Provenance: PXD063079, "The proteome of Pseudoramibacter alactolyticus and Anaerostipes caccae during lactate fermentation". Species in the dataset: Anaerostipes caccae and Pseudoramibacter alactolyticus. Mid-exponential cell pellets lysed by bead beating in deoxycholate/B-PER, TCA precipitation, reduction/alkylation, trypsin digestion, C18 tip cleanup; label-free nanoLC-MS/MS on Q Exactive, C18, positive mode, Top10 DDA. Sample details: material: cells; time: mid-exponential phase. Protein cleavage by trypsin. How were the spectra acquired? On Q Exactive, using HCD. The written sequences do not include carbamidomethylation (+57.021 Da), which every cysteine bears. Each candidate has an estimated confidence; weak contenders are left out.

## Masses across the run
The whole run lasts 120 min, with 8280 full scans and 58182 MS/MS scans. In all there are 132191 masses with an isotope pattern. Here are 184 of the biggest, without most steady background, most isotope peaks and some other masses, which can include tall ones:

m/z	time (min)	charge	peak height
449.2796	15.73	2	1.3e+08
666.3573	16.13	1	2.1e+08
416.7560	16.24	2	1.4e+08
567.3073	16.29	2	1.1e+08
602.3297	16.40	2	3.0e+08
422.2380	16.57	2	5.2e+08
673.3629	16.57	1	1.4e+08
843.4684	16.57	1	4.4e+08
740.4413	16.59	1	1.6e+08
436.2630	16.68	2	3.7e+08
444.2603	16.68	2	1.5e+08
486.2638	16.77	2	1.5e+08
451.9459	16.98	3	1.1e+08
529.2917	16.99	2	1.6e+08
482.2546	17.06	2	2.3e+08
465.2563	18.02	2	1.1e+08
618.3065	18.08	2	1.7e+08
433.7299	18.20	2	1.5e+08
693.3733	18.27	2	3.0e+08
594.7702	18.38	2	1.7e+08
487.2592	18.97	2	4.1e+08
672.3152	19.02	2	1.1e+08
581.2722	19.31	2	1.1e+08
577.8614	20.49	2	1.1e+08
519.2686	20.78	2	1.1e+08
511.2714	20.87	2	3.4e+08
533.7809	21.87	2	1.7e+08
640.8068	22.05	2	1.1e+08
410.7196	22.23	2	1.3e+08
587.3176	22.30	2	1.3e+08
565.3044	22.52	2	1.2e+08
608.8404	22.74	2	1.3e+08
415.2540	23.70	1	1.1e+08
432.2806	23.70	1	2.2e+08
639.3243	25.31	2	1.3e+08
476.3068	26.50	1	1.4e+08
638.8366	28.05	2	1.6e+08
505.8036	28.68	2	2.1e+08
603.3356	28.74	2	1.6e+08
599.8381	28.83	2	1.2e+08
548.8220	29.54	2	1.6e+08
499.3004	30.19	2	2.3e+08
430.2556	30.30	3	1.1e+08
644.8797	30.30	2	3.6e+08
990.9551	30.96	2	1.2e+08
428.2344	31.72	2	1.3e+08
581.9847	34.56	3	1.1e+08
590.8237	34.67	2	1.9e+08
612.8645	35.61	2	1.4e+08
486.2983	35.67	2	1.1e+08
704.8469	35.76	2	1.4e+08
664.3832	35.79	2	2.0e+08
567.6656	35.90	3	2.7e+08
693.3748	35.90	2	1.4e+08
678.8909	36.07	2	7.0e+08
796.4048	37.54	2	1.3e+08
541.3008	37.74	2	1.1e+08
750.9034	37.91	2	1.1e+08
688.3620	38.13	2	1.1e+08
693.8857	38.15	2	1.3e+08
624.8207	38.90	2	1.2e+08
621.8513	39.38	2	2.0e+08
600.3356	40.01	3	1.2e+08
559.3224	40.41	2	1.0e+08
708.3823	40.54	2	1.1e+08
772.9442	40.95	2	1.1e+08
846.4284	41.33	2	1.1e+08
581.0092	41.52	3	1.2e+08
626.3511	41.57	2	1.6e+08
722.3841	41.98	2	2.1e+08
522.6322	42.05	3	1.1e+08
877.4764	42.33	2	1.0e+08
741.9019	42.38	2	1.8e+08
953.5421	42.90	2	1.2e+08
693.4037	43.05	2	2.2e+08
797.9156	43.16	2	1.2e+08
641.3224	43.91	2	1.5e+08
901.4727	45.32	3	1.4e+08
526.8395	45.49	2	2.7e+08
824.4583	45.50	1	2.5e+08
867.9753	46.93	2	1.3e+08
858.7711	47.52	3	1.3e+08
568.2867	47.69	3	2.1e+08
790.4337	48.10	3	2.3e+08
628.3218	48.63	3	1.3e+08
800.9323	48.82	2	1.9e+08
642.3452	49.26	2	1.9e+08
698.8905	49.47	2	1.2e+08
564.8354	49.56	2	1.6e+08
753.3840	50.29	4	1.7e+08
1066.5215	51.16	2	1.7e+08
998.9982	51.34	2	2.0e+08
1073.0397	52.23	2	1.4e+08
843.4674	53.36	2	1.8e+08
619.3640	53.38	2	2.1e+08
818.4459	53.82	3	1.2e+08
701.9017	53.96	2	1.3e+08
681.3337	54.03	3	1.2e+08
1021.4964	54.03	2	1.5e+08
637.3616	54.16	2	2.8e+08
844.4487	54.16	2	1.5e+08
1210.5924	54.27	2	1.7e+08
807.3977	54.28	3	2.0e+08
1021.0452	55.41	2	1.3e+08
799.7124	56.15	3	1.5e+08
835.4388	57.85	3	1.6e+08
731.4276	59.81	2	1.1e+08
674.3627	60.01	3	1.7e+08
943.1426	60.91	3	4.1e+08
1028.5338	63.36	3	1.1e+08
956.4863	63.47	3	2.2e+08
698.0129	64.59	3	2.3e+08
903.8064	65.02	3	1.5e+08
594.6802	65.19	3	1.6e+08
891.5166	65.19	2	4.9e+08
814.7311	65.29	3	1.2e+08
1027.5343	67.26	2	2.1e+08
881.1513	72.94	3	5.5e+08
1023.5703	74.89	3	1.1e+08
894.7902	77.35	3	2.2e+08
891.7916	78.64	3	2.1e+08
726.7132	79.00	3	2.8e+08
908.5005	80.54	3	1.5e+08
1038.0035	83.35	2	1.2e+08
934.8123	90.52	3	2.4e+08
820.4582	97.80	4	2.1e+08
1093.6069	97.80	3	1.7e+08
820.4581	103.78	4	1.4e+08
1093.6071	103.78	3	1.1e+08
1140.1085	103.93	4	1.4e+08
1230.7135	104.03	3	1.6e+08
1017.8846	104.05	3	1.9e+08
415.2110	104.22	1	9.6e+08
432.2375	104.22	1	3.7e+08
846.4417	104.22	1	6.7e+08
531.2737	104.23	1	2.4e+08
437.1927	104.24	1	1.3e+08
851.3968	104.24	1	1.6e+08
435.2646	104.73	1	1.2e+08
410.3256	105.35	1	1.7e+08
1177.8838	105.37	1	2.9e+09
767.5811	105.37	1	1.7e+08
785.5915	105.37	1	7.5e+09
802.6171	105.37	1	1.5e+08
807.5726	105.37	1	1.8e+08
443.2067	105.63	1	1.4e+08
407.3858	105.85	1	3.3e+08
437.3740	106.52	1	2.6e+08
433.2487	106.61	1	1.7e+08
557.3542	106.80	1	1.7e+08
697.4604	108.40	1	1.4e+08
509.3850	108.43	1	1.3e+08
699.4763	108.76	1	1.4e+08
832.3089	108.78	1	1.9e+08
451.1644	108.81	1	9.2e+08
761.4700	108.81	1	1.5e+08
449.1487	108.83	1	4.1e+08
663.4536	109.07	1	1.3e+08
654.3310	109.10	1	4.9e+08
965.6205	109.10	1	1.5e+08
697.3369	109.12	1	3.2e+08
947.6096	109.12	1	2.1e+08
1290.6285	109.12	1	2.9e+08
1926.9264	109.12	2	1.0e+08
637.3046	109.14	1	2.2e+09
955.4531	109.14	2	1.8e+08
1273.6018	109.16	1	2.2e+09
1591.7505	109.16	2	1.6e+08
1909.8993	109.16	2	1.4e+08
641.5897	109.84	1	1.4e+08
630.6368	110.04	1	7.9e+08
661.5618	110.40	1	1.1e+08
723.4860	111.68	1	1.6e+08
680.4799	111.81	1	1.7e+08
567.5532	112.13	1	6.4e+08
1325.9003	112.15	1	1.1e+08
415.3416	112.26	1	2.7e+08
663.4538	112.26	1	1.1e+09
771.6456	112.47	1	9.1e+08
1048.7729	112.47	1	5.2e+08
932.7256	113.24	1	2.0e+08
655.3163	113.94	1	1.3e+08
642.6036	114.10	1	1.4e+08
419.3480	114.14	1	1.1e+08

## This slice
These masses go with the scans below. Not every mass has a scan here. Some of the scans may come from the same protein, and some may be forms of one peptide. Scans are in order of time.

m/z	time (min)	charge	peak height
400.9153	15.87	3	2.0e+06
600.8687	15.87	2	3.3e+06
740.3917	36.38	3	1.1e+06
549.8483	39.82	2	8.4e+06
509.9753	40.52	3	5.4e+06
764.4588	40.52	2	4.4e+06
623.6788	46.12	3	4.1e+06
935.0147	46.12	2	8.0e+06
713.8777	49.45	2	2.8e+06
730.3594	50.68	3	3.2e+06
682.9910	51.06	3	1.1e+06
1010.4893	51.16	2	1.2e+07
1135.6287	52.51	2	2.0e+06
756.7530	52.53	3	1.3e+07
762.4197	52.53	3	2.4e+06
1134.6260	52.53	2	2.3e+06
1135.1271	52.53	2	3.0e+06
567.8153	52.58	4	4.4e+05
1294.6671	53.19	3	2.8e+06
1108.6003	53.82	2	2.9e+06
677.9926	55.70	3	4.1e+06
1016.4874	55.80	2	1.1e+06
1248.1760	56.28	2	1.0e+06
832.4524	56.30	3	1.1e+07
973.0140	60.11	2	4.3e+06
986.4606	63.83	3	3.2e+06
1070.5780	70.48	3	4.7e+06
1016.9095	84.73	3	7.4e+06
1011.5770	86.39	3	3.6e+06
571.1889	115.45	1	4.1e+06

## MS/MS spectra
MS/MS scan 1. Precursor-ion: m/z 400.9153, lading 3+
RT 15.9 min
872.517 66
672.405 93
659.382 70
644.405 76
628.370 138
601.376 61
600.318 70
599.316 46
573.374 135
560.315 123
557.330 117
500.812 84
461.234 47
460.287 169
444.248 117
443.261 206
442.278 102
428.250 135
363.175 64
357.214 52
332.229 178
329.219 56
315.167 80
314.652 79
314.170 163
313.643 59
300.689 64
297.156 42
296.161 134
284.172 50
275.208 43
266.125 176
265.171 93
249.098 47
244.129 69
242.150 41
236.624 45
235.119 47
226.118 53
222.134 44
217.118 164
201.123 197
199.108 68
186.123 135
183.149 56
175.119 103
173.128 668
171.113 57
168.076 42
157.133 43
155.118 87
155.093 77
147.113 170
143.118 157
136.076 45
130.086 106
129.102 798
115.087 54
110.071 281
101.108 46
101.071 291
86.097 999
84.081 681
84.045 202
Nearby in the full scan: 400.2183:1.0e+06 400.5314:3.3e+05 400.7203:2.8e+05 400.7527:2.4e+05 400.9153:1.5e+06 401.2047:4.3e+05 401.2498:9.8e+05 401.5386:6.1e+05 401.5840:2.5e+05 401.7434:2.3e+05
Peak identities: y1 +K at 147.113, y2 +K at 275.208, y3 +G at 332.229, y4 +Q at 460.287, y5 +L at 573.374, y6 +A at 644.405, y8 +DI at 872.517, y9 2+ +K at 500.812, b2 +TV at 201.123, b3 +K at 329.219, b4 +D at 444.248, b5 +I at 557.330, b6 +A at 628.370, y1-H2O at 129.102, y1-NH3 at 130.086, y4-H2O at 442.278, y4-NH3 at 443.261, y4-NH3 2+ at 222.134, y8-NH3 2+ at 428.250, a2 at 173.128, GK internal at 186.123, LQ internal at 242.150, KD internal at 244.129, KDI internal at 357.214, immonium Q-NH3 at 84.045, immonium K-NH3 at 84.081, immonium L/I at 86.097, immonium Q at 101.071, immonium K at 101.108
Possible peptides:
1. TVKDIALQGKK - near certain

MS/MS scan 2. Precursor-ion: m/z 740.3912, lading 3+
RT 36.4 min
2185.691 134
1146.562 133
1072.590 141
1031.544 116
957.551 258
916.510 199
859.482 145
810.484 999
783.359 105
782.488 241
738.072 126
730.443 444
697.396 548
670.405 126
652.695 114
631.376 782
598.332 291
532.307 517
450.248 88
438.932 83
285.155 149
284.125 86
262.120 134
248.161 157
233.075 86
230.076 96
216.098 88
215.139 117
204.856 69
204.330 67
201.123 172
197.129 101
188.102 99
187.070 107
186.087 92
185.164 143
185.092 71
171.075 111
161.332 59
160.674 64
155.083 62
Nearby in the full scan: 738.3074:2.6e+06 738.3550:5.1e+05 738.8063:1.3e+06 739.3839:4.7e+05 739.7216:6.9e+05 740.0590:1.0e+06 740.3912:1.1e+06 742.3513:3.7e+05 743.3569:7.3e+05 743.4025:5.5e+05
Peak identities: y2 +TK at 248.161, y5 +GQV at 532.307, y6 +V at 631.376, y7 +V at 730.443, y8 +E at 859.482, y9 +G at 916.510, y10 +D at 1031.544, y11 +D at 1146.562, b5 at 598.332, b6 +V at 697.396, b7 +I at 810.484, b8 +F at 957.551, y9-NH3 2+ at 450.248, a2 at 185.164, a7 at 782.488, GQ internal at 186.087, GE internal at 187.070, VT internal at 201.123, ND internal at 230.076, FN internal at 262.120, VGQ internal at 285.155
Possible peptides:
1. VLNRDVIFNDDGEVVGQVTK with an M+2 precursor - very likely

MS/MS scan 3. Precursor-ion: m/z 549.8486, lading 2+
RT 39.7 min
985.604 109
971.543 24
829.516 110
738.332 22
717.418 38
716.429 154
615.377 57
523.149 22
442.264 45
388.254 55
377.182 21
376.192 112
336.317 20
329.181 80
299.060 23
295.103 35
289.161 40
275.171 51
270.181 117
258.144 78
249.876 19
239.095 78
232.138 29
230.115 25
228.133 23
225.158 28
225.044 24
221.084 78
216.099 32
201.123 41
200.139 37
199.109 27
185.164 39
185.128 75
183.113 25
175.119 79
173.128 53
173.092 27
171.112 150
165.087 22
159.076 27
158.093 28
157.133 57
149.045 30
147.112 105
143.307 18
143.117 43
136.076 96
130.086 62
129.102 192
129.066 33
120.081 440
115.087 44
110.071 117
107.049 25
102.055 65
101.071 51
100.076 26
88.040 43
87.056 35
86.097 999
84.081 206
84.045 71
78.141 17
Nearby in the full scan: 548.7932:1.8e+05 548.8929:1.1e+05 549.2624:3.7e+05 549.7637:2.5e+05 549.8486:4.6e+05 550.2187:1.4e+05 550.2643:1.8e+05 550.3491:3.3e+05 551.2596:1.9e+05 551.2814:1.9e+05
Peak identities: y1 +K at 147.112, y2 +Q at 275.171, y3 +L at 388.254, y5 +NL at 615.377, y6 +T at 716.429, y7 +I at 829.516, y9 +GV at 985.604, b2 +IG at 171.112, b3 +V at 270.181, y1-H2O at 129.102, y1-NH3 at 130.086, y2-NH3 at 258.144, a2 at 143.117, NL-CO internal at 200.139, TN internal at 216.099, NL internal at 228.133, ITN internal at 329.181, ITNL internal at 442.264, immonium Q-NH3 at 84.045, immonium K-NH3 at 84.081, immonium L/I at 86.097, immonium N at 87.056, immonium Q at 101.071
Possible peptides:
1. IGVITNLLQK - near certain

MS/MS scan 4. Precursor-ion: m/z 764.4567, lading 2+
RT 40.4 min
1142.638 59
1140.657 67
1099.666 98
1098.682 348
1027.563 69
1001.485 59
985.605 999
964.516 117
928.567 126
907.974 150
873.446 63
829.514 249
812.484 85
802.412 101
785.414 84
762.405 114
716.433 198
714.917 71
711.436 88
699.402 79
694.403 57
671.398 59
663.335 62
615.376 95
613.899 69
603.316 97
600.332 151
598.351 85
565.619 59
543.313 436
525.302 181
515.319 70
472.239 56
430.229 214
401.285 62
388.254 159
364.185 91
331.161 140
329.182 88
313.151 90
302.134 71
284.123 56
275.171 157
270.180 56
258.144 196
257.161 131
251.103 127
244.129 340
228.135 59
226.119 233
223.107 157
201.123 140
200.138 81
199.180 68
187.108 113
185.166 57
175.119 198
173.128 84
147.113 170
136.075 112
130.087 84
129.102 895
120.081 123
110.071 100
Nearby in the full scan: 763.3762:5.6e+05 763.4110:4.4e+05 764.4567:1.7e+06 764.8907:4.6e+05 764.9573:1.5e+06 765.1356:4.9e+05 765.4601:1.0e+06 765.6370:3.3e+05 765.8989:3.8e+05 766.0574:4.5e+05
Compared with scan 3, this peptide measures about 429.22 Da heavier. The peaks in common include scan 3's y1, y2, y3, y5, y6, y7 and y9. Moved by the same mass: that scan's b2 to 600.332 (b6 here), b3 to 699.402 (b7 here).
Peak identities: y1 +K at 147.113, y2 +Q at 275.171, y3 +L at 388.254, y5 +NL at 615.376, y6 +T at 716.433, y7 +I at 829.514, y8 +V at 928.567, y9 +G at 985.605, y10 +I at 1098.682, y11 2+ +K at 613.899, y12 2+ +D at 671.398, y13 2+ +S at 714.917, b2 +VS at 187.108, b3 +D at 302.134, b4 +K at 430.229, b5 +I at 543.313, b6 +G at 600.332, b7 +V at 699.402, b8 +I at 812.484, b10 +TN at 1027.563, b11 +L at 1140.657, y1-H2O at 129.102, y1-NH3 at 130.087, y2-H2O at 257.161, y2-NH3 at 258.144, y5-NH3 at 598.351, b3-H2O at 284.123, b5-H2O at 525.302, a5 at 515.319, NL-CO internal at 200.138, NL internal at 228.135, DK internal at 244.129, IGV internal at 270.180, SDK-H2O internal at 313.151, ITN internal at 329.182, SDK internal at 331.161
Possible peptides:
1. VSDKIGVITNLLQK - near certain

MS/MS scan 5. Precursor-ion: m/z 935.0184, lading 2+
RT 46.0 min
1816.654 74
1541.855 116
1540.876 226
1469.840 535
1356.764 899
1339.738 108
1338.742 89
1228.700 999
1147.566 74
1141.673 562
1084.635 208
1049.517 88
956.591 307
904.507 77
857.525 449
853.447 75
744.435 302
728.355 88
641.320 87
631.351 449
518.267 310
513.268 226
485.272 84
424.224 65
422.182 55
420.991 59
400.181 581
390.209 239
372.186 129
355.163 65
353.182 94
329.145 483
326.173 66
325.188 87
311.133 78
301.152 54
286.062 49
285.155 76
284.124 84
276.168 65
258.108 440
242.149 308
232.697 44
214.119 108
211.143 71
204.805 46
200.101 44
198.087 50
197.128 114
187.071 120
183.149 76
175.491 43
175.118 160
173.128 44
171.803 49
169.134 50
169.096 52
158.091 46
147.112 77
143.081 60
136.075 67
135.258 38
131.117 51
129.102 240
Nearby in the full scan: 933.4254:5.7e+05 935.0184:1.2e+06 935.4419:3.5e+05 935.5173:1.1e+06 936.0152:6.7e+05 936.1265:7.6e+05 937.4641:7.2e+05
Peak identities: y1 +R at 175.118, y2 +T at 276.168, y3 +N at 390.209, y4 +Q at 518.267, y5 +L at 631.351, y6 +L at 744.435, y7 +L at 857.525, y8 +V at 956.591, y9 +Q at 1084.635, y10 +G at 1141.673, y11 +S at 1228.700, y12 +Q at 1356.764, y13 +L at 1469.840, y14 +A at 1540.876, b2 +DA at 187.071, b3 +A at 258.108, b4 +A at 329.145, b5 +A at 400.181, b6 +L at 513.268, b7 +Q at 641.320, b8 +S at 728.355, y1-NH3 at 158.091, y12-H2O at 1338.742, y12-NH3 at 1339.738, b4-H2O at 311.133, a4 at 301.152, a5 at 372.186, a6 at 485.272, AA internal at 143.081, AAA internal at 214.119, LQ internal at 242.149, GQV internal at 285.155
Possible peptides:
1. DAAAALQSGQVLLLQNTR - near certain

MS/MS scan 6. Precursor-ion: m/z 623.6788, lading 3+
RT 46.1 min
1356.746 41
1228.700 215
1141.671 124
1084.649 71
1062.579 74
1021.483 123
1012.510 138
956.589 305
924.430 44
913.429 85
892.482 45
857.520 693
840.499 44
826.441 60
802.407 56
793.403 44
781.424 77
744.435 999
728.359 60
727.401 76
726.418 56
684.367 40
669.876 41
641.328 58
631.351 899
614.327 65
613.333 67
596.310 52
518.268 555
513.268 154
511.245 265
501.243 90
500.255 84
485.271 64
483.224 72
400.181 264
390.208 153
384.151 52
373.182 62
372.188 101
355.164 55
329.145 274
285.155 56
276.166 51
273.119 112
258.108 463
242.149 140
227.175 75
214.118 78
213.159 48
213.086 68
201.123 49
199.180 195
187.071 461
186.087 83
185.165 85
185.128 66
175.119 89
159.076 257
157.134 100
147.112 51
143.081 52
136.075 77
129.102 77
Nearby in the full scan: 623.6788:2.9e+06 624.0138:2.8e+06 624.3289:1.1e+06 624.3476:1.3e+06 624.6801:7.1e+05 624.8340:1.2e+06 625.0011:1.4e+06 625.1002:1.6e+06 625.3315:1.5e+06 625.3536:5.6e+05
The same neutral mass as scan 5, at another charge and at about the same time. Recurring here: that scan's y5, y6, y7, y8, y9, y10, y11 and y12.
Peak identities: y1 +R at 175.119, y2 +T at 276.166, y3 +N at 390.208, y4 +Q at 518.268, y5 +L at 631.351, y6 +L at 744.435, y7 +L at 857.520, y8 +V at 956.589, y9 +Q at 1084.649, y10 +G at 1141.671, y11 +S at 1228.700, y12 +Q at 1356.746, b2 +DA at 187.071, b3 +A at 258.108, b4 +A at 329.145, b5 +A at 400.181, b6 +L at 513.268, b7 +Q at 641.328, b8 +S at 728.359, b10 +GQ at 913.429, b11 +V at 1012.510, y3-NH3 at 373.182, y4-H2O at 500.255, y4-NH3 at 501.243, y5-H2O at 613.333, y5-NH3 at 614.327, y6-H2O at 726.418, y6-NH3 at 727.401, y7-NH3 at 840.499, y12-H2O 2+ at 669.876, a2 at 159.076, a5 at 372.188, a6 at 485.271, AA internal at 143.081, AL-CO internal at 157.134, AL internal at 185.128, VL-CO internal at 185.165, GQ internal at 186.087, LL-CO internal at 199.180, VL internal at 213.159, AAA internal at 214.118, LL internal at 227.175, LQ internal at 242.149, QSG internal at 273.119, GQV internal at 285.155
Possible peptides:
1. DAAAALQSGQVLLLQNTR - near certain

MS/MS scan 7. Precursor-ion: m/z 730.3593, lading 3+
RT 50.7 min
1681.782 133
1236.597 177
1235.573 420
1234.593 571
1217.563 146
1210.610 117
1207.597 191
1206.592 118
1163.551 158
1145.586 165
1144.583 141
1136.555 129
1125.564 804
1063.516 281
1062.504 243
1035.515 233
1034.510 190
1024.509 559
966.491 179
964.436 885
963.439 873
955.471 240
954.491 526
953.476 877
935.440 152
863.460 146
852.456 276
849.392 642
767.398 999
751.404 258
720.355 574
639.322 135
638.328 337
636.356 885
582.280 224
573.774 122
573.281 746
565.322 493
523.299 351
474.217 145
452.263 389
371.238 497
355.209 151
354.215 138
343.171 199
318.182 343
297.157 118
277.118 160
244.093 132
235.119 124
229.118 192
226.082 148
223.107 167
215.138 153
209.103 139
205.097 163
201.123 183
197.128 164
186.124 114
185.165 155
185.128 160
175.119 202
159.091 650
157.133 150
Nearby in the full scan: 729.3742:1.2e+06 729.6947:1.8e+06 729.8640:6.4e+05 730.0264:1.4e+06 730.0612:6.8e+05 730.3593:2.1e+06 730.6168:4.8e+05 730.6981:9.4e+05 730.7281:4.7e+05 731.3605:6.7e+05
Peak identities: y1 +R at 175.119, y3 +PV at 371.238, y3 2+ at 186.124, y5 +GH at 565.322, y6 +A at 636.356, y7 +M at 767.398, y8 +W at 953.476, y9 +A at 1024.509, y10 +T at 1125.564, b3 +RAD at 343.171, b4 +M at 474.217, b5 +V at 573.281, b6 +F at 720.355, b7 +E at 849.392, b8 +N at 963.439, b9 +V at 1062.504, b10 +T at 1163.551, b10 2+ at 582.280, b11 +A at 1234.593, y3-NH3 at 354.215, y11-NH3 at 1207.597, b10-NH3 2+ at 573.774, b11-NH3 at 1217.563, a8 at 935.440, a9 at 1034.510, a11 at 1206.592, PV internal at 197.128, VT internal at 201.123, EN-H2O internal at 226.082, HP internal at 235.119, EN internal at 244.093, FE internal at 277.118, immonium W at 159.091, b8 13C at 964.436, a9 13C at 1035.515, b9 13C at 1063.516
Possible peptides:
1. RADMVFENVTAWMAGHPVR with an M+2 precursor - near certain

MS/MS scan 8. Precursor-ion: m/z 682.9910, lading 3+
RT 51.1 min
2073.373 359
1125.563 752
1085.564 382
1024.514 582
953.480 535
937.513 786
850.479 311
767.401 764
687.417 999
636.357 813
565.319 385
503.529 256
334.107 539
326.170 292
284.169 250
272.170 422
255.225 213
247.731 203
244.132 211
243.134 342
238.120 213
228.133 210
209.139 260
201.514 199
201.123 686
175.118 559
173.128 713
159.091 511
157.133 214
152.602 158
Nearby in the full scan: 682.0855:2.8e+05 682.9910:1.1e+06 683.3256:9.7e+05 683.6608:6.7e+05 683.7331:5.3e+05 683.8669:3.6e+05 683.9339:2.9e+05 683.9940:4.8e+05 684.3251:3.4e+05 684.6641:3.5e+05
Peak identities: y1 +R at 175.118, y5 at 565.319, y6 +A at 636.357, y7 +M at 767.401, y8 +W at 953.480, y9 +A at 1024.514, y10 +T at 1125.563, b3 +ADM(ox) at 334.107, VT-CO internal at 173.128, VT internal at 201.123, immonium W at 159.091
Possible peptides:
1. ADM(ox)VFENVTAWMAGHPVR - very likely

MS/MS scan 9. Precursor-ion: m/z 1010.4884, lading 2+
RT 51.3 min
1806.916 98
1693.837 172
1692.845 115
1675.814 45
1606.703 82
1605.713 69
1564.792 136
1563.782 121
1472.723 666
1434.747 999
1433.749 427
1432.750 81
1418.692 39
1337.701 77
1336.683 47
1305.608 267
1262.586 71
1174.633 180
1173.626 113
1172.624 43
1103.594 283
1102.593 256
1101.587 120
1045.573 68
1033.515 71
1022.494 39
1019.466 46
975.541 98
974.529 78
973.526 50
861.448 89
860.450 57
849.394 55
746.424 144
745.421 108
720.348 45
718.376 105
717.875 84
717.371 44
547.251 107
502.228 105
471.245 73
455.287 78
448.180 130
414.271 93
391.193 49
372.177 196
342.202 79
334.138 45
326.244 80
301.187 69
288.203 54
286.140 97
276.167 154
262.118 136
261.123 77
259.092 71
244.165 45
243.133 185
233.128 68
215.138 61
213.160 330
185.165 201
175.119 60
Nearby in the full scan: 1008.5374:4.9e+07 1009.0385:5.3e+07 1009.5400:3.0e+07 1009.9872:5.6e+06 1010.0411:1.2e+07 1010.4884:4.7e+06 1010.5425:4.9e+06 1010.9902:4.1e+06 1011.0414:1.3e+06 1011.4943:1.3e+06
Peak identities: y1 +R at 175.119, y2 +T at 276.167, y3 +D at 391.193, y6 +ITD at 720.348, y7 +E at 849.394, y9 +AL at 1033.515, y11 +ND at 1262.586, y13 +PI at 1472.723, b3 +ADF at 334.138, b4 +N at 448.180, b5 +V at 547.251
Possible peptides:
1. ADFNVPINDALEITDDTR with an M+1 precursor - near certain

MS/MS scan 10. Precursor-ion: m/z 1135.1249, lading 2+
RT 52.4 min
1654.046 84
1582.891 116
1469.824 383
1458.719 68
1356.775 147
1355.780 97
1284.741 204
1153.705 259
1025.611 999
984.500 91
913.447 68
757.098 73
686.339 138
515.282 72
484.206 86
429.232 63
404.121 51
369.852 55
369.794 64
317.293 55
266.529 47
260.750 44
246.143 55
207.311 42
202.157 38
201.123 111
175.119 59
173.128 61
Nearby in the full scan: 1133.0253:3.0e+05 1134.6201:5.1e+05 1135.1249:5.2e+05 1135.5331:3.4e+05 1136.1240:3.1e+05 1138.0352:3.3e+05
Peak identities: y1 +R at 175.119, y10 at 1025.611, y11 +K at 1153.705, y12 +M at 1284.741, y13 +A at 1355.780, y14 +N at 1469.824, y15 +I at 1582.891, b2 +SL at 201.123, b4 +ID at 429.232, b7 +ADA at 686.339, b10 +INA at 984.500, a2 at 173.128, y13 13C at 1356.775
Possible peptides:
1. SLIDADAINAMKPGAILINTAR with an M+1 precursor - very likely

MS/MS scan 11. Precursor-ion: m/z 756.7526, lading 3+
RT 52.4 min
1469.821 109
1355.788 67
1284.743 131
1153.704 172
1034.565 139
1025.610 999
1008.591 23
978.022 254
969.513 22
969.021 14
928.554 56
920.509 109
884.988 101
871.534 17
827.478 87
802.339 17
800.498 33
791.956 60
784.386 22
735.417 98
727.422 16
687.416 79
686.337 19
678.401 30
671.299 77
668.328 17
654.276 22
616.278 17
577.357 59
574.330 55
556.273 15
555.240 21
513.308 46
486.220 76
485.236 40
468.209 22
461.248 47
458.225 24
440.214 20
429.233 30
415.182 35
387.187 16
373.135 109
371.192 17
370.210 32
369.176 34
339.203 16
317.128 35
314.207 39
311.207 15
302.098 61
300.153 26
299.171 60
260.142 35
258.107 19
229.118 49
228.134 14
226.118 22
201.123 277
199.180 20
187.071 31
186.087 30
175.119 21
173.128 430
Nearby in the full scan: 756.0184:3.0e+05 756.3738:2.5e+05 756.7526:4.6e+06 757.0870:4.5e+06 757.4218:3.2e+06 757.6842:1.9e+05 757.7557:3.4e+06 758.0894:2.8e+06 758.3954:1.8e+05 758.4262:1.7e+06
Peak identities: y1 +R at 175.119, y4 +NTA at 461.248, y5 +I at 574.330, y6 +L at 687.416, y7 +I at 800.498, y8 +A at 871.534, y9 +G at 928.554, y10 +P at 1025.610, y10 2+ at 513.308, y11 +K at 1153.704, y11 2+ at 577.357, y12 +M at 1284.743, y13 +A at 1355.788, y13 2+ at 678.401, y14 +N at 1469.821, y14 2+ at 735.417, y15 2+ +I at 791.956, y16 2+ +A at 827.478, y17 2+ +D at 884.988, y18 2+ +A at 920.509, y19 2+ +D at 978.022, y20 2+ +I at 1034.565, b2 +SL at 201.123, b3 +I at 314.207, b4 +D at 429.233, b7 +ADA at 686.337, y10-NH3 at 1008.591, y19-H2O 2+ at 969.021, y19-NH3 2+ at 969.513, b7-H2O at 668.328, a2 at 173.128, NA internal at 186.087, DA internal at 187.071, PGA internal at 226.118, IN internal at 228.134, ID internal at 229.118, ADA internal at 258.107, MK internal at 260.142, AIN internal at 299.171, IDA internal at 300.153, DAD internal at 302.098, NAM internal at 317.128, PGAI internal at 339.203, AINA internal at 370.210, ADAI internal at 371.192, DADA internal at 373.135, IDAD internal at 415.182
Possible peptides:
1. SLIDADAINAMKPGAILINTAR - near certain

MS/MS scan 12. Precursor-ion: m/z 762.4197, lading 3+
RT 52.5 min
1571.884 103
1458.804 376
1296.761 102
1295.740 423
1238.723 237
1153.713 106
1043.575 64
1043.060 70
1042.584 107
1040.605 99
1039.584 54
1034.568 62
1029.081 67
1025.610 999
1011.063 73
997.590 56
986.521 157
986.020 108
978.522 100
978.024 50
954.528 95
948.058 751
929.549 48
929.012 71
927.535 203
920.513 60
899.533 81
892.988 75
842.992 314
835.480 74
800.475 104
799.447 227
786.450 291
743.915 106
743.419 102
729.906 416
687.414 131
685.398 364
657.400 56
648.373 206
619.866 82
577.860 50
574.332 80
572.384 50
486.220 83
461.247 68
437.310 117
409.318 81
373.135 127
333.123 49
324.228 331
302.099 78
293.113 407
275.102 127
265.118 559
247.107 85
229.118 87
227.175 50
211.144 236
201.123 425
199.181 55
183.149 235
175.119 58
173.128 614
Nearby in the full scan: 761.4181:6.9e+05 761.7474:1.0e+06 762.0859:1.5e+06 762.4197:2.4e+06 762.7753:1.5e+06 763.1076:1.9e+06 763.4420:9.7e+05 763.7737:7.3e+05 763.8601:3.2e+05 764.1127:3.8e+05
Peak identities: y1 +R at 175.119, y4 +NTA at 461.247, y5 +I at 574.332, y6 +L at 687.414, y10 at 1025.610, y11 +K at 1153.713, y14 2+ +NAM(ox) at 743.419, y16 2+ +AI at 835.480, y17 2+ +D at 892.988, y19 2+ +DA at 986.020, b2 +SL at 201.123, a2 at 173.128, DAD internal at 302.099, NAM(ox) internal at 333.123, DADA internal at 373.135, y14 2+ 13C at 743.915, y19 2+ 13C at 986.521
Possible peptides:
1. SLIDADAINAM(ox)KPGAILINTAR with an M+1 precursor - near certain

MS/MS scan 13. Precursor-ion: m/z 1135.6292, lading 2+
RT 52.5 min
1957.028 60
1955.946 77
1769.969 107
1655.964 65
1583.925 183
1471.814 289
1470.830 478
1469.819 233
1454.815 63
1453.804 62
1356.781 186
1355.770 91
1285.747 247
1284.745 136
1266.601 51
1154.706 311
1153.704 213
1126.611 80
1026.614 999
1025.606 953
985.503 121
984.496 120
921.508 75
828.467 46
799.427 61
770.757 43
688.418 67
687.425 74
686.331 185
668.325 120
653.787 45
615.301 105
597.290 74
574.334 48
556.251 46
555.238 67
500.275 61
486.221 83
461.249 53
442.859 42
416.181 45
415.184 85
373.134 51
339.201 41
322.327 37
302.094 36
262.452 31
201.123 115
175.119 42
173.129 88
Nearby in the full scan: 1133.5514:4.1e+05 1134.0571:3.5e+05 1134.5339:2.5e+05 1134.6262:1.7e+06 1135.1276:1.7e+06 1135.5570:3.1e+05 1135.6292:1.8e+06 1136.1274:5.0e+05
Peak identities: y1 +R at 175.119, y4 +NTA at 461.249, y5 +I at 574.334, y6 +L at 687.425, y10 at 1025.606, y11 +K at 1153.704, y12 +M at 1284.745, y13 +A at 1355.770, y14 +N at 1469.819, b2 +SL at 201.123, b5 +IDA at 500.275, b6 +D at 615.301, b7 +A at 686.331, b8 +I at 799.427, b10 +NA at 984.496, b6-H2O at 597.290, b7-H2O at 668.325, a2 at 173.129, PGAI internal at 339.201, DADA internal at 373.134, IDAD internal at 415.184, b10 13C at 985.503, y10 13C at 1026.614, y11 13C at 1154.706, y12 13C at 1285.747, y13 13C at 1356.781, y14 13C at 1470.830
Possible peptides:
1. SLIDADAINAMKPGAILINTAR with an M+2 precursor - near certain

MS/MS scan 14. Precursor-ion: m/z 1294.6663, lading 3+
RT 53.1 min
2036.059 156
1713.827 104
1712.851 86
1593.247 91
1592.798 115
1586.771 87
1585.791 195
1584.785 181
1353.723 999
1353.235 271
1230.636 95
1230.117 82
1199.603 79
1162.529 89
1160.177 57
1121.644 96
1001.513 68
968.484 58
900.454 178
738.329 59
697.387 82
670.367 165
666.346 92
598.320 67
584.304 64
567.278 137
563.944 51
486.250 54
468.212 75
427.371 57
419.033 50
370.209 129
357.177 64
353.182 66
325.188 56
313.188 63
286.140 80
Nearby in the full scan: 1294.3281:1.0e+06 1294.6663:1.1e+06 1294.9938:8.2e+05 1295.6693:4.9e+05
Peak identities: y5 at 567.278, y6 +V at 666.346, y8 +PH at 900.454, y9 +T at 1001.513, y14 at 1584.785, y16 +GA at 1712.851, y19 +PLL at 2036.059, y23 2+ at 1199.603, y26 2+ +PPL at 1353.235, b3 +IQA at 313.188, b4 +G at 370.209, b6 +ID at 598.320, b7 +V at 697.387, b4-NH3 at 353.182, GID internal at 286.140, PNL internal at 325.188, AGID internal at 357.177, y14 13C at 1585.791
Possible peptides:
1. IQAGIDVYEADPPLPAGHPLLGAPNLVCTPHVGFDTK with an M+2 precursor - very likely

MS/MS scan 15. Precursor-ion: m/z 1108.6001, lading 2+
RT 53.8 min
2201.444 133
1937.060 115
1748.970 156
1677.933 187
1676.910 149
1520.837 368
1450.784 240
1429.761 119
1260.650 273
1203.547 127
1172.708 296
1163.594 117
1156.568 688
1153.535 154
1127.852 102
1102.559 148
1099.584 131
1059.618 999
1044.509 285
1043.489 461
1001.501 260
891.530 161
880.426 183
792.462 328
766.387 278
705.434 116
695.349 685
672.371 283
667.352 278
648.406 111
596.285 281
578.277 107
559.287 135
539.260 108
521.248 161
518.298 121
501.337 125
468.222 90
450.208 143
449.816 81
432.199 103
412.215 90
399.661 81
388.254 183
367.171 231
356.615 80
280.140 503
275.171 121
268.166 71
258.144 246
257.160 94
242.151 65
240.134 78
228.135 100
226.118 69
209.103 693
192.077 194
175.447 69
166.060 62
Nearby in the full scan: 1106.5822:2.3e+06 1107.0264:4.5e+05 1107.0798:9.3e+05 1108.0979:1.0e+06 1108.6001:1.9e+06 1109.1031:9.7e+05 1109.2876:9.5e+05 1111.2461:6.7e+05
Peak identities: y2 +QK at 275.171, y3 +I at 388.254, y4 +L at 501.337, y5 +F at 648.406, y6 +G at 705.434, y7 +S at 792.462, y8 +V at 891.530, y10 +PA at 1059.618, y11 +L at 1172.708, y14 +ANY at 1520.837, y16 +GV at 1676.910, b2 +AH at 209.103, b3 +A at 280.140, b4 +S at 367.171, b5 +T at 468.222, b6 +A at 539.260, b7 +G at 596.285, b8 +V at 695.349, b9 +A at 766.387, b10 +N at 880.426, b11 +Y at 1043.489, b12 +L at 1156.568, y2-H2O at 257.160, y2-NH3 at 258.144, b5-H2O at 450.208, b6-H2O at 521.248, a8 at 667.352, precursor-NH3 2+ at 1099.584, AGV internal at 228.135, IQ internal at 242.151, PAV internal at 268.166, PAVSG internal at 412.215, PAVSGF internal at 559.287
Possible peptides:
1. AHASTAGVANYLPAVSGFLIQK with an M+1 precursor - near certain

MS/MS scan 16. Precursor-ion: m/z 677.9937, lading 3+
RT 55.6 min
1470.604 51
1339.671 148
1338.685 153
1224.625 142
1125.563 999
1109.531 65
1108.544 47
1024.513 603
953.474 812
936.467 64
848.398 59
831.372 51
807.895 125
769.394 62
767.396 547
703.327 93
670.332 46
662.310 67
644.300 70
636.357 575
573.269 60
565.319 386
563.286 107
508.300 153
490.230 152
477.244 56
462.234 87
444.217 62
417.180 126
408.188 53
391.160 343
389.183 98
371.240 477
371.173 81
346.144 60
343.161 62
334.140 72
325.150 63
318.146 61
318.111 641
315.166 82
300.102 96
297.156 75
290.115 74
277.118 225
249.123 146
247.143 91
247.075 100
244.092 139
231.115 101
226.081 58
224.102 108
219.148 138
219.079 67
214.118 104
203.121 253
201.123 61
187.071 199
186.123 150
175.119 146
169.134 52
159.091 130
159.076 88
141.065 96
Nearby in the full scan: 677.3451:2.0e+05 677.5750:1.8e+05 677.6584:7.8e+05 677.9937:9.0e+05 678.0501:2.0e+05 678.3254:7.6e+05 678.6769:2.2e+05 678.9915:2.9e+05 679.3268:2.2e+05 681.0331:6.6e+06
Peak identities: y1 +R at 175.119, y3 +PV at 371.240, y3 2+ at 186.123, y4 +H at 508.300, y5 +G at 565.319, y6 +A at 636.357, y7 +M at 767.396, y8 +W at 953.474, y8 2+ at 477.244, y9 +A at 1024.513, y10 +T at 1125.563, y10 2+ at 563.286, y11 +V at 1224.625, y14 2+ +FEN at 807.895, b2 +AD at 187.071, b3 +M at 318.111, b4 +V at 417.180, y10-NH3 at 1108.544, b3-H2O at 300.102, a2 at 159.076, a3 at 290.115, a4 at 389.183, VT internal at 201.123, MV-CO internal at 203.121, NV internal at 214.118, DM-CO internal at 219.079, VF-CO internal at 219.148, EN-H2O internal at 226.081, MV internal at 231.115, EN internal at 244.092, DM internal at 247.075, VF internal at 247.143, FE-CO internal at 249.123, FE internal at 277.118, NVT-H2O internal at 297.156, NVT internal at 315.166, ENV-H2O internal at 325.150, ENV internal at 343.161, DMV internal at 346.144, FEN internal at 391.160, VFEN internal at 490.230, immonium W at 159.091
Possible peptides:
1. ADMVFENVTAWMAGHPVR with an M+1 precursor - near certain

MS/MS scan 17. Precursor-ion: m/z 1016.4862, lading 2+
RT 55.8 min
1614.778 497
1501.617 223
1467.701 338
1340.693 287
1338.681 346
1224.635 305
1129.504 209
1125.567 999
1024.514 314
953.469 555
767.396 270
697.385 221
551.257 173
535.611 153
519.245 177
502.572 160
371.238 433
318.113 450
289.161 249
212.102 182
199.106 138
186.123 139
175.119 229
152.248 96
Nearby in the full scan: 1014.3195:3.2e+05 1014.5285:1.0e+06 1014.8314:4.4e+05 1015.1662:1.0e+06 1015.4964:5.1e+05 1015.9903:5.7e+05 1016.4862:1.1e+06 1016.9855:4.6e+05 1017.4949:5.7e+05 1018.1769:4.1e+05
Peak identities: y1 +R at 175.119, y3 +PV at 371.238, y7 at 767.396, y8 +W at 953.469, y9 +A at 1024.514, y10 +T at 1125.567, y11 +V at 1224.635, y12 +N at 1338.681, y13 +E at 1467.701, y14 +F at 1614.778, b3 +ADM at 318.113
Possible peptides:
1. ADMVFENVTAWMAGHPVR with an M+1 precursor - near certain

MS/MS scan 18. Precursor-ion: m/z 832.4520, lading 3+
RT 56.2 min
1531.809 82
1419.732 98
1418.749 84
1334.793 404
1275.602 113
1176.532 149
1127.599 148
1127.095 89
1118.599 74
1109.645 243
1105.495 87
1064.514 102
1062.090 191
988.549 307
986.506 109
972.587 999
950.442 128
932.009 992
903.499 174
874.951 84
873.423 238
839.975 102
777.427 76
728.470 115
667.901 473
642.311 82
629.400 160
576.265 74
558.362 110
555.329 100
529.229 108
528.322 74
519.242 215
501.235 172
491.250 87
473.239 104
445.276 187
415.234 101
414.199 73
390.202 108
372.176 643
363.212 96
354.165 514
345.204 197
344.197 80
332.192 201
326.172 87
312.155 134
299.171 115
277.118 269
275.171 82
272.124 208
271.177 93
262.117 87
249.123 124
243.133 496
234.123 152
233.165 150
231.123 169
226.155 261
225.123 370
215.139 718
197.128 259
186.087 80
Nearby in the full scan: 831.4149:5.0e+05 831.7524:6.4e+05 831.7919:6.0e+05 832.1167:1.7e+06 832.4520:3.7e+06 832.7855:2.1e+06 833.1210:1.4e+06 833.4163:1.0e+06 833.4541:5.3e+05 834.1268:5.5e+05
Peak identities: y3 +GAK at 275.171, y4 +G at 332.192, y5 +L at 445.276, y6 +I at 558.362, y7 +A at 629.400, y8 +V at 728.470, y10 +PF at 972.587, y11 +H at 1109.645, y11 2+ at 555.329, y13 +PK at 1334.793, y13 2+ at 667.901, y18 2+ at 903.499, y19 2+ +G at 932.009, y20 2+ +I at 988.549, y21 2+ +F at 1062.090, b2 +EL at 243.133, b3 +E at 372.176, b4 +F at 519.242, b2-H2O at 225.123, b3-H2O at 354.165, b4-H2O at 501.235, a2 at 215.139, a4 at 491.250, GGA internal at 186.087, PK internal at 226.155, EF-CO internal at 249.123, EF internal at 277.118, IGGA internal at 299.171, PFV internal at 344.197, PKH internal at 363.212, LEF internal at 390.202, PFVA internal at 415.234
Possible peptides:
1. ELEFIGGALDDPKHPFVAILGGAK with an M+1 precursor - near certain

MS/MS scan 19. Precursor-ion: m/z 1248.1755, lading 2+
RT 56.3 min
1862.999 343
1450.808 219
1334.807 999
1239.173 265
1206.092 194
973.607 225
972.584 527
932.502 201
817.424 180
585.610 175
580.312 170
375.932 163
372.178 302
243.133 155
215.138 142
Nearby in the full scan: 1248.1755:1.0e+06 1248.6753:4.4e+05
Peak identities: y10 at 972.584, y13 +PKH at 1334.807, y19 at 1862.999, b2 +EL at 243.133, b3 +E at 372.178, b8 at 817.424, a2 at 215.138, precursor-NH3 2+ at 1239.173
Possible peptides:
1. ELEFIGGALDDPKHPFVAILGGAK with an M+1 precursor - very likely

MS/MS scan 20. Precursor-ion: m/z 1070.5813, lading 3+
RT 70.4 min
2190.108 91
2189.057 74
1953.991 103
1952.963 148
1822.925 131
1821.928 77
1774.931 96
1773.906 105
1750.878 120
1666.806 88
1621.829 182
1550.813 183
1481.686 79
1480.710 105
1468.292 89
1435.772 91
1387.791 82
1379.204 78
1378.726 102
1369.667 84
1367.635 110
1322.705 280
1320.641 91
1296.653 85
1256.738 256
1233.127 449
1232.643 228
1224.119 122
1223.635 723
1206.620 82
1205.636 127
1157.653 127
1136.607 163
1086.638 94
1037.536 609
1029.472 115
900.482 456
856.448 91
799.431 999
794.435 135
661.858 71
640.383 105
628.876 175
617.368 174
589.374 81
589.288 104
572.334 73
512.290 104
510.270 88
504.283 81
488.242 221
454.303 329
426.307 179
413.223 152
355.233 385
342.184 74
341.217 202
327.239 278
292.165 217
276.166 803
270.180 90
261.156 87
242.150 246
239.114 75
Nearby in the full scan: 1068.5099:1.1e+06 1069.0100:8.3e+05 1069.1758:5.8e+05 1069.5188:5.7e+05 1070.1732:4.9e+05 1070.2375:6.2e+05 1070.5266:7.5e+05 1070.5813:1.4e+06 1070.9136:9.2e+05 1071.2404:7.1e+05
Peak identities: y2 +TR at 276.166, y4 +PD at 488.242, y5 +T at 589.288, y7 +PL at 799.431, y8 +T at 900.482, y9 +H at 1037.536, y10 +V at 1136.607, y11 +S at 1223.635, y12 +V at 1322.705, y12 2+ at 661.858, y13 +I at 1435.772, y14 +D at 1550.813, y15 +A at 1621.829, y16 +E at 1750.878, y17 +A at 1821.928, y18 +M at 1952.963, y23 2+ at 1232.643, b3 +ALG at 242.150, b4 +L at 355.233, b5 +V at 454.303, b6 +Y at 617.368, b10 at 1086.638, b11 +A at 1157.653, b12 +V at 1256.738, b12 2+ at 628.876, b13 +M at 1387.791, b15 2+ +AE at 794.435, b17 +AD at 1773.906, b23 2+ at 1205.636, y9-H2O 2+ at 510.270, y11-NH3 at 1206.620, y23-NH3 2+ at 1224.119, a4 at 327.239, a5 at 426.307, HT internal at 239.114, GLV internal at 270.180, YK internal at 292.165, PLM internal at 342.184, PLMA internal at 413.223, PLMAV internal at 512.290, y17 13C at 1822.925
Possible peptides:
1. ALGLVYKPLMAVMAEADIVSVHTPLTPDTR with an M+1 precursor - near certain

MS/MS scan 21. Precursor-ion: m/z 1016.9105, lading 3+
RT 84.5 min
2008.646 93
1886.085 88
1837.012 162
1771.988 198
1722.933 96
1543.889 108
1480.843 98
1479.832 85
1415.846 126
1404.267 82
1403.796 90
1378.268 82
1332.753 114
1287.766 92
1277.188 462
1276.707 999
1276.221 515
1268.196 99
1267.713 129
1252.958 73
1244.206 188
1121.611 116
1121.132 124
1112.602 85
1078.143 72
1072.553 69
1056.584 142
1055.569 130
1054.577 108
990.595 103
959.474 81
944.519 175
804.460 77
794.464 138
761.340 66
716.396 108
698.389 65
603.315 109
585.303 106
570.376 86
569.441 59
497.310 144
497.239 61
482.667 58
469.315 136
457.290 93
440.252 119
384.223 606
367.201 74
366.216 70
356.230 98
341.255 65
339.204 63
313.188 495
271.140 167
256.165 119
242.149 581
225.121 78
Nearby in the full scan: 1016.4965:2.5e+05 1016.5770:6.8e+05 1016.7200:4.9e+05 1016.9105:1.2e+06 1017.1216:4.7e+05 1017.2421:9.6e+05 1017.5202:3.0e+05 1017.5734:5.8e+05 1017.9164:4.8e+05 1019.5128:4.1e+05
Peak identities: y4 at 457.290, y5 +L at 570.376, y7 +SH at 794.464, y9 +LM(ox) at 1054.577, y14 at 1479.832, y15 2+ +Q at 804.460, y16 +D at 1722.933, y19 2+ +YIL at 1056.584, y23 2+ at 1276.221, y24 2+ +L at 1332.753, y26 2+ +AA at 1403.796, b2 +IQ at 242.149, b3 +A at 313.188, b4 +A at 384.223, b5 +L at 497.310, y14-CH4SO at 1415.846, y23-CH4SO 2+ at 1244.206, y23-NH3 2+ at 1267.713, b2-NH3 at 225.121, b4-H2O at 366.216, b4-NH3 at 367.201, a4 at 356.230, a5 at 469.315, AAL internal at 256.165, QAA internal at 271.140, PTIQ internal at 440.252, PTIQY internal at 603.315, PTIQYI internal at 716.396, y14 13C at 1480.843
Possible peptides:
1. IQAALPTIQYILDQGAALILM(ox)SHLGRPK with an M+1 precursor - very likely

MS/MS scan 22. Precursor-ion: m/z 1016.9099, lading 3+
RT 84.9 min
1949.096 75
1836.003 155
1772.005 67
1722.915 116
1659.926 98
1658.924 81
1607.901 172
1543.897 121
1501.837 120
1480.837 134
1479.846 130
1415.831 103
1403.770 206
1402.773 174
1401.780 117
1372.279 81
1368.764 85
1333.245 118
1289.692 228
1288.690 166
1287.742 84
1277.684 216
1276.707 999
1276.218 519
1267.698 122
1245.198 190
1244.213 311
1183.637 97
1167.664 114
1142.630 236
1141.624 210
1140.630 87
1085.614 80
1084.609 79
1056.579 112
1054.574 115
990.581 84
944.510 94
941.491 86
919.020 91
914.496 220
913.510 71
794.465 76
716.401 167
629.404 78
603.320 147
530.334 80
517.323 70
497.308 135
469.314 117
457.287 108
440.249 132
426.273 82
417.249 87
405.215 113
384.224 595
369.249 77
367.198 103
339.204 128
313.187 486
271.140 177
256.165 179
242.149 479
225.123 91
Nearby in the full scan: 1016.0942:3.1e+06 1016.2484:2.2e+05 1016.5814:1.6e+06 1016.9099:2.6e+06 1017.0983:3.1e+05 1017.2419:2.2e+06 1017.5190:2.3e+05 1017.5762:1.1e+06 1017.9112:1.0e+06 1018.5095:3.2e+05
Peak identities: y4 at 457.287, y7 +SHL at 794.465, y8 +M(ox) at 941.491, y9 +L at 1054.574, y10 +I at 1167.664, y14 at 1479.846, y15 +Q at 1607.901, y16 +D at 1722.915, y17 +L at 1836.003, y18 +I at 1949.096, y19 2+ +Y at 1056.579, y23 2+ at 1276.218, y26 2+ +AAL at 1403.770, b2 +IQ at 242.149, b3 +A at 313.187, b4 +A at 384.224, b5 +L at 497.308, b26 2+ at 1402.773, y9-CH4SO at 990.581, y15-CH4SO at 1543.897, y16-CH4SO at 1658.924, y17-CH4SO at 1772.005, y23-CH4SO 2+ at 1244.213, y23-NH3 2+ at 1267.698, b2-NH3 at 225.123, b4-NH3 at 367.198, a5 at 469.314, AAL internal at 256.165, QAA internal at 271.140, AALI internal at 369.249, IQY internal at 405.215, PTIQ internal at 440.249, PTIQYI internal at 716.401, y16-CH4SO 13C at 1659.926
Possible peptides:
1. IQAALPTIQYILDQGAALILM(ox)SHLGRPK with an M+1 precursor - very likely

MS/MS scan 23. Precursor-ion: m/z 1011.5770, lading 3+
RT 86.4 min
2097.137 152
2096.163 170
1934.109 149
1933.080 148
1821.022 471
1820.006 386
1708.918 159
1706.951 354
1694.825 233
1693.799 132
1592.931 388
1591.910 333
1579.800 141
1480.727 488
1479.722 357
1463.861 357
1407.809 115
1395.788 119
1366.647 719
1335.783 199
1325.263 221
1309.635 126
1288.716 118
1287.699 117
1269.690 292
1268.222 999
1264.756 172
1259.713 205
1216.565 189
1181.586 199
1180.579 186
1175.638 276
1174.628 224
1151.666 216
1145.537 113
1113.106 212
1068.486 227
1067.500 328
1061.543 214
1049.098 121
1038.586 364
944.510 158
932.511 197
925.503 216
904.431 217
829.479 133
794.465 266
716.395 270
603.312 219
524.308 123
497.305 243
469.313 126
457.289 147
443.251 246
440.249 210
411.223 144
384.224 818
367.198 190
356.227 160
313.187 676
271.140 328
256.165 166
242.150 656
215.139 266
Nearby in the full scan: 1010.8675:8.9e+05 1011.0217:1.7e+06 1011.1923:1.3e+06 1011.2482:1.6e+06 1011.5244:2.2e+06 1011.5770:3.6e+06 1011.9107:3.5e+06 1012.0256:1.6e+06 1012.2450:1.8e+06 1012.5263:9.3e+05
Peak identities: y4 at 457.289, y7 +SHL at 794.465, y8 +M at 925.503, y9 +L at 1038.586, y10 +I at 1151.666, y11 +L at 1264.756, y12 +A at 1335.783, y14 +GA at 1463.861, y15 +Q at 1591.910, y16 +D at 1706.951, y17 +L at 1820.006, y18 +I at 1933.080, y19 +Y at 2096.163, y23 2+ at 1268.222, y26 2+ +AAL at 1395.788, b2 +IQ at 242.150, b3 +A at 313.187, b4 +A at 384.224, b5 +L at 497.305, b4-NH3 at 367.198, a4 at 356.227, a5 at 469.313, TI internal at 215.139, AAL internal at 256.165, QAA internal at 271.140, PTIQ internal at 440.249, PTIQY internal at 603.312, PTIQYI internal at 716.395, y17 13C at 1821.022
Possible peptides:
1. IQAALPTIQYILDQGAALILMSHLGRPK with an M+1 precursor - near certain

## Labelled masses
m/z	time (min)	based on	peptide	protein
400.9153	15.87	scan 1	TVKDIALQGKK	pgk
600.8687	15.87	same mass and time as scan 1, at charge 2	TVKDIALQGKK	pgk
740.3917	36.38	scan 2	VLNRDVIFNDDGEVVGQVTK with an M+2 precursor	pgk
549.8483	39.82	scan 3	IGVITNLLQK	pgk
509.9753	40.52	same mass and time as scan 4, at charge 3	VSDKIGVITNLLQK	pgk
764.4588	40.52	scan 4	VSDKIGVITNLLQK	pgk
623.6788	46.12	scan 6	DAAAALQSGQVLLLQNTR	pgk
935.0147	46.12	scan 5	DAAAALQSGQVLLLQNTR	pgk
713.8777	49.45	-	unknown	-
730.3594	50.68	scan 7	RADMVFENVTAWMAGHPVR with an M+2 precursor	pdxB
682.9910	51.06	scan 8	ADM(ox)VFENVTAWMAGHPVR	pdxB
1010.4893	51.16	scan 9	ADFNVPINDALEITDDTR with an M+1 precursor	pgk
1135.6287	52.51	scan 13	SLIDADAINAMKPGAILINTAR with an M+2 precursor	pdxB
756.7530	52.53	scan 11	SLIDADAINAMKPGAILINTAR	pdxB
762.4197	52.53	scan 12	SLIDADAINAM(ox)KPGAILINTAR with an M+1 precursor	pdxB
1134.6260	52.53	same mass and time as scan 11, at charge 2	SLIDADAINAMKPGAILINTAR	pdxB
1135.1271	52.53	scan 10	SLIDADAINAMKPGAILINTAR with an M+1 precursor	pdxB
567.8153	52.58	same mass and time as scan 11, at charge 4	SLIDADAINAMKPGAILINTAR	pdxB
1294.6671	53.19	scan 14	IQAGIDVYEADPPLPAGHPLLGAPNLVCTPHVGFDTK with an M+2 precursor	pdxB
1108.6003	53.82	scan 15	AHASTAGVANYLPAVSGFLIQK with an M+1 precursor	pgk
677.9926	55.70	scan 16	ADMVFENVTAWMAGHPVR with an M+1 precursor	pdxB
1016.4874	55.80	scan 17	ADMVFENVTAWMAGHPVR with an M+1 precursor	pdxB
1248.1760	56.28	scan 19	ELEFIGGALDDPKHPFVAILGGAK with an M+1 precursor	pgk
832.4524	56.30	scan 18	ELEFIGGALDDPKHPFVAILGGAK with an M+1 precursor	pgk
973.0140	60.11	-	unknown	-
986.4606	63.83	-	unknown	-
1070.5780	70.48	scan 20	ALGLVYKPLMAVMAEADIVSVHTPLTPDTR with an M+1 precursor	pdxB
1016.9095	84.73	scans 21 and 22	IQAALPTIQYILDQGAALILM(ox)SHLGRPK with an M+1 precursor	pgk
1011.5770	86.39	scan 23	IQAALPTIQYILDQGAALILMSHLGRPK with an M+1 precursor	pgk
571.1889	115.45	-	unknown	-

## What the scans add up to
- Scans 1, 2, 3, 4, 5, 6, 9, 15, 18, 19, 21, 22 and 23: 9 peptides of Phosphoglycerate kinase (pgk, E6MEK8). These scans cover residues 4-14, 19-64, 83-120 and 154-213 of its 395 residues.
- Scans 7, 8, 10, 11, 12, 13, 14, 16, 17 and 20: 5 peptides of 4-phosphoerythronate dehydrogenase (pdxB, E6MDT0). These scans cover residues 184-235, 253-289 and 295-313 of its 316 residues.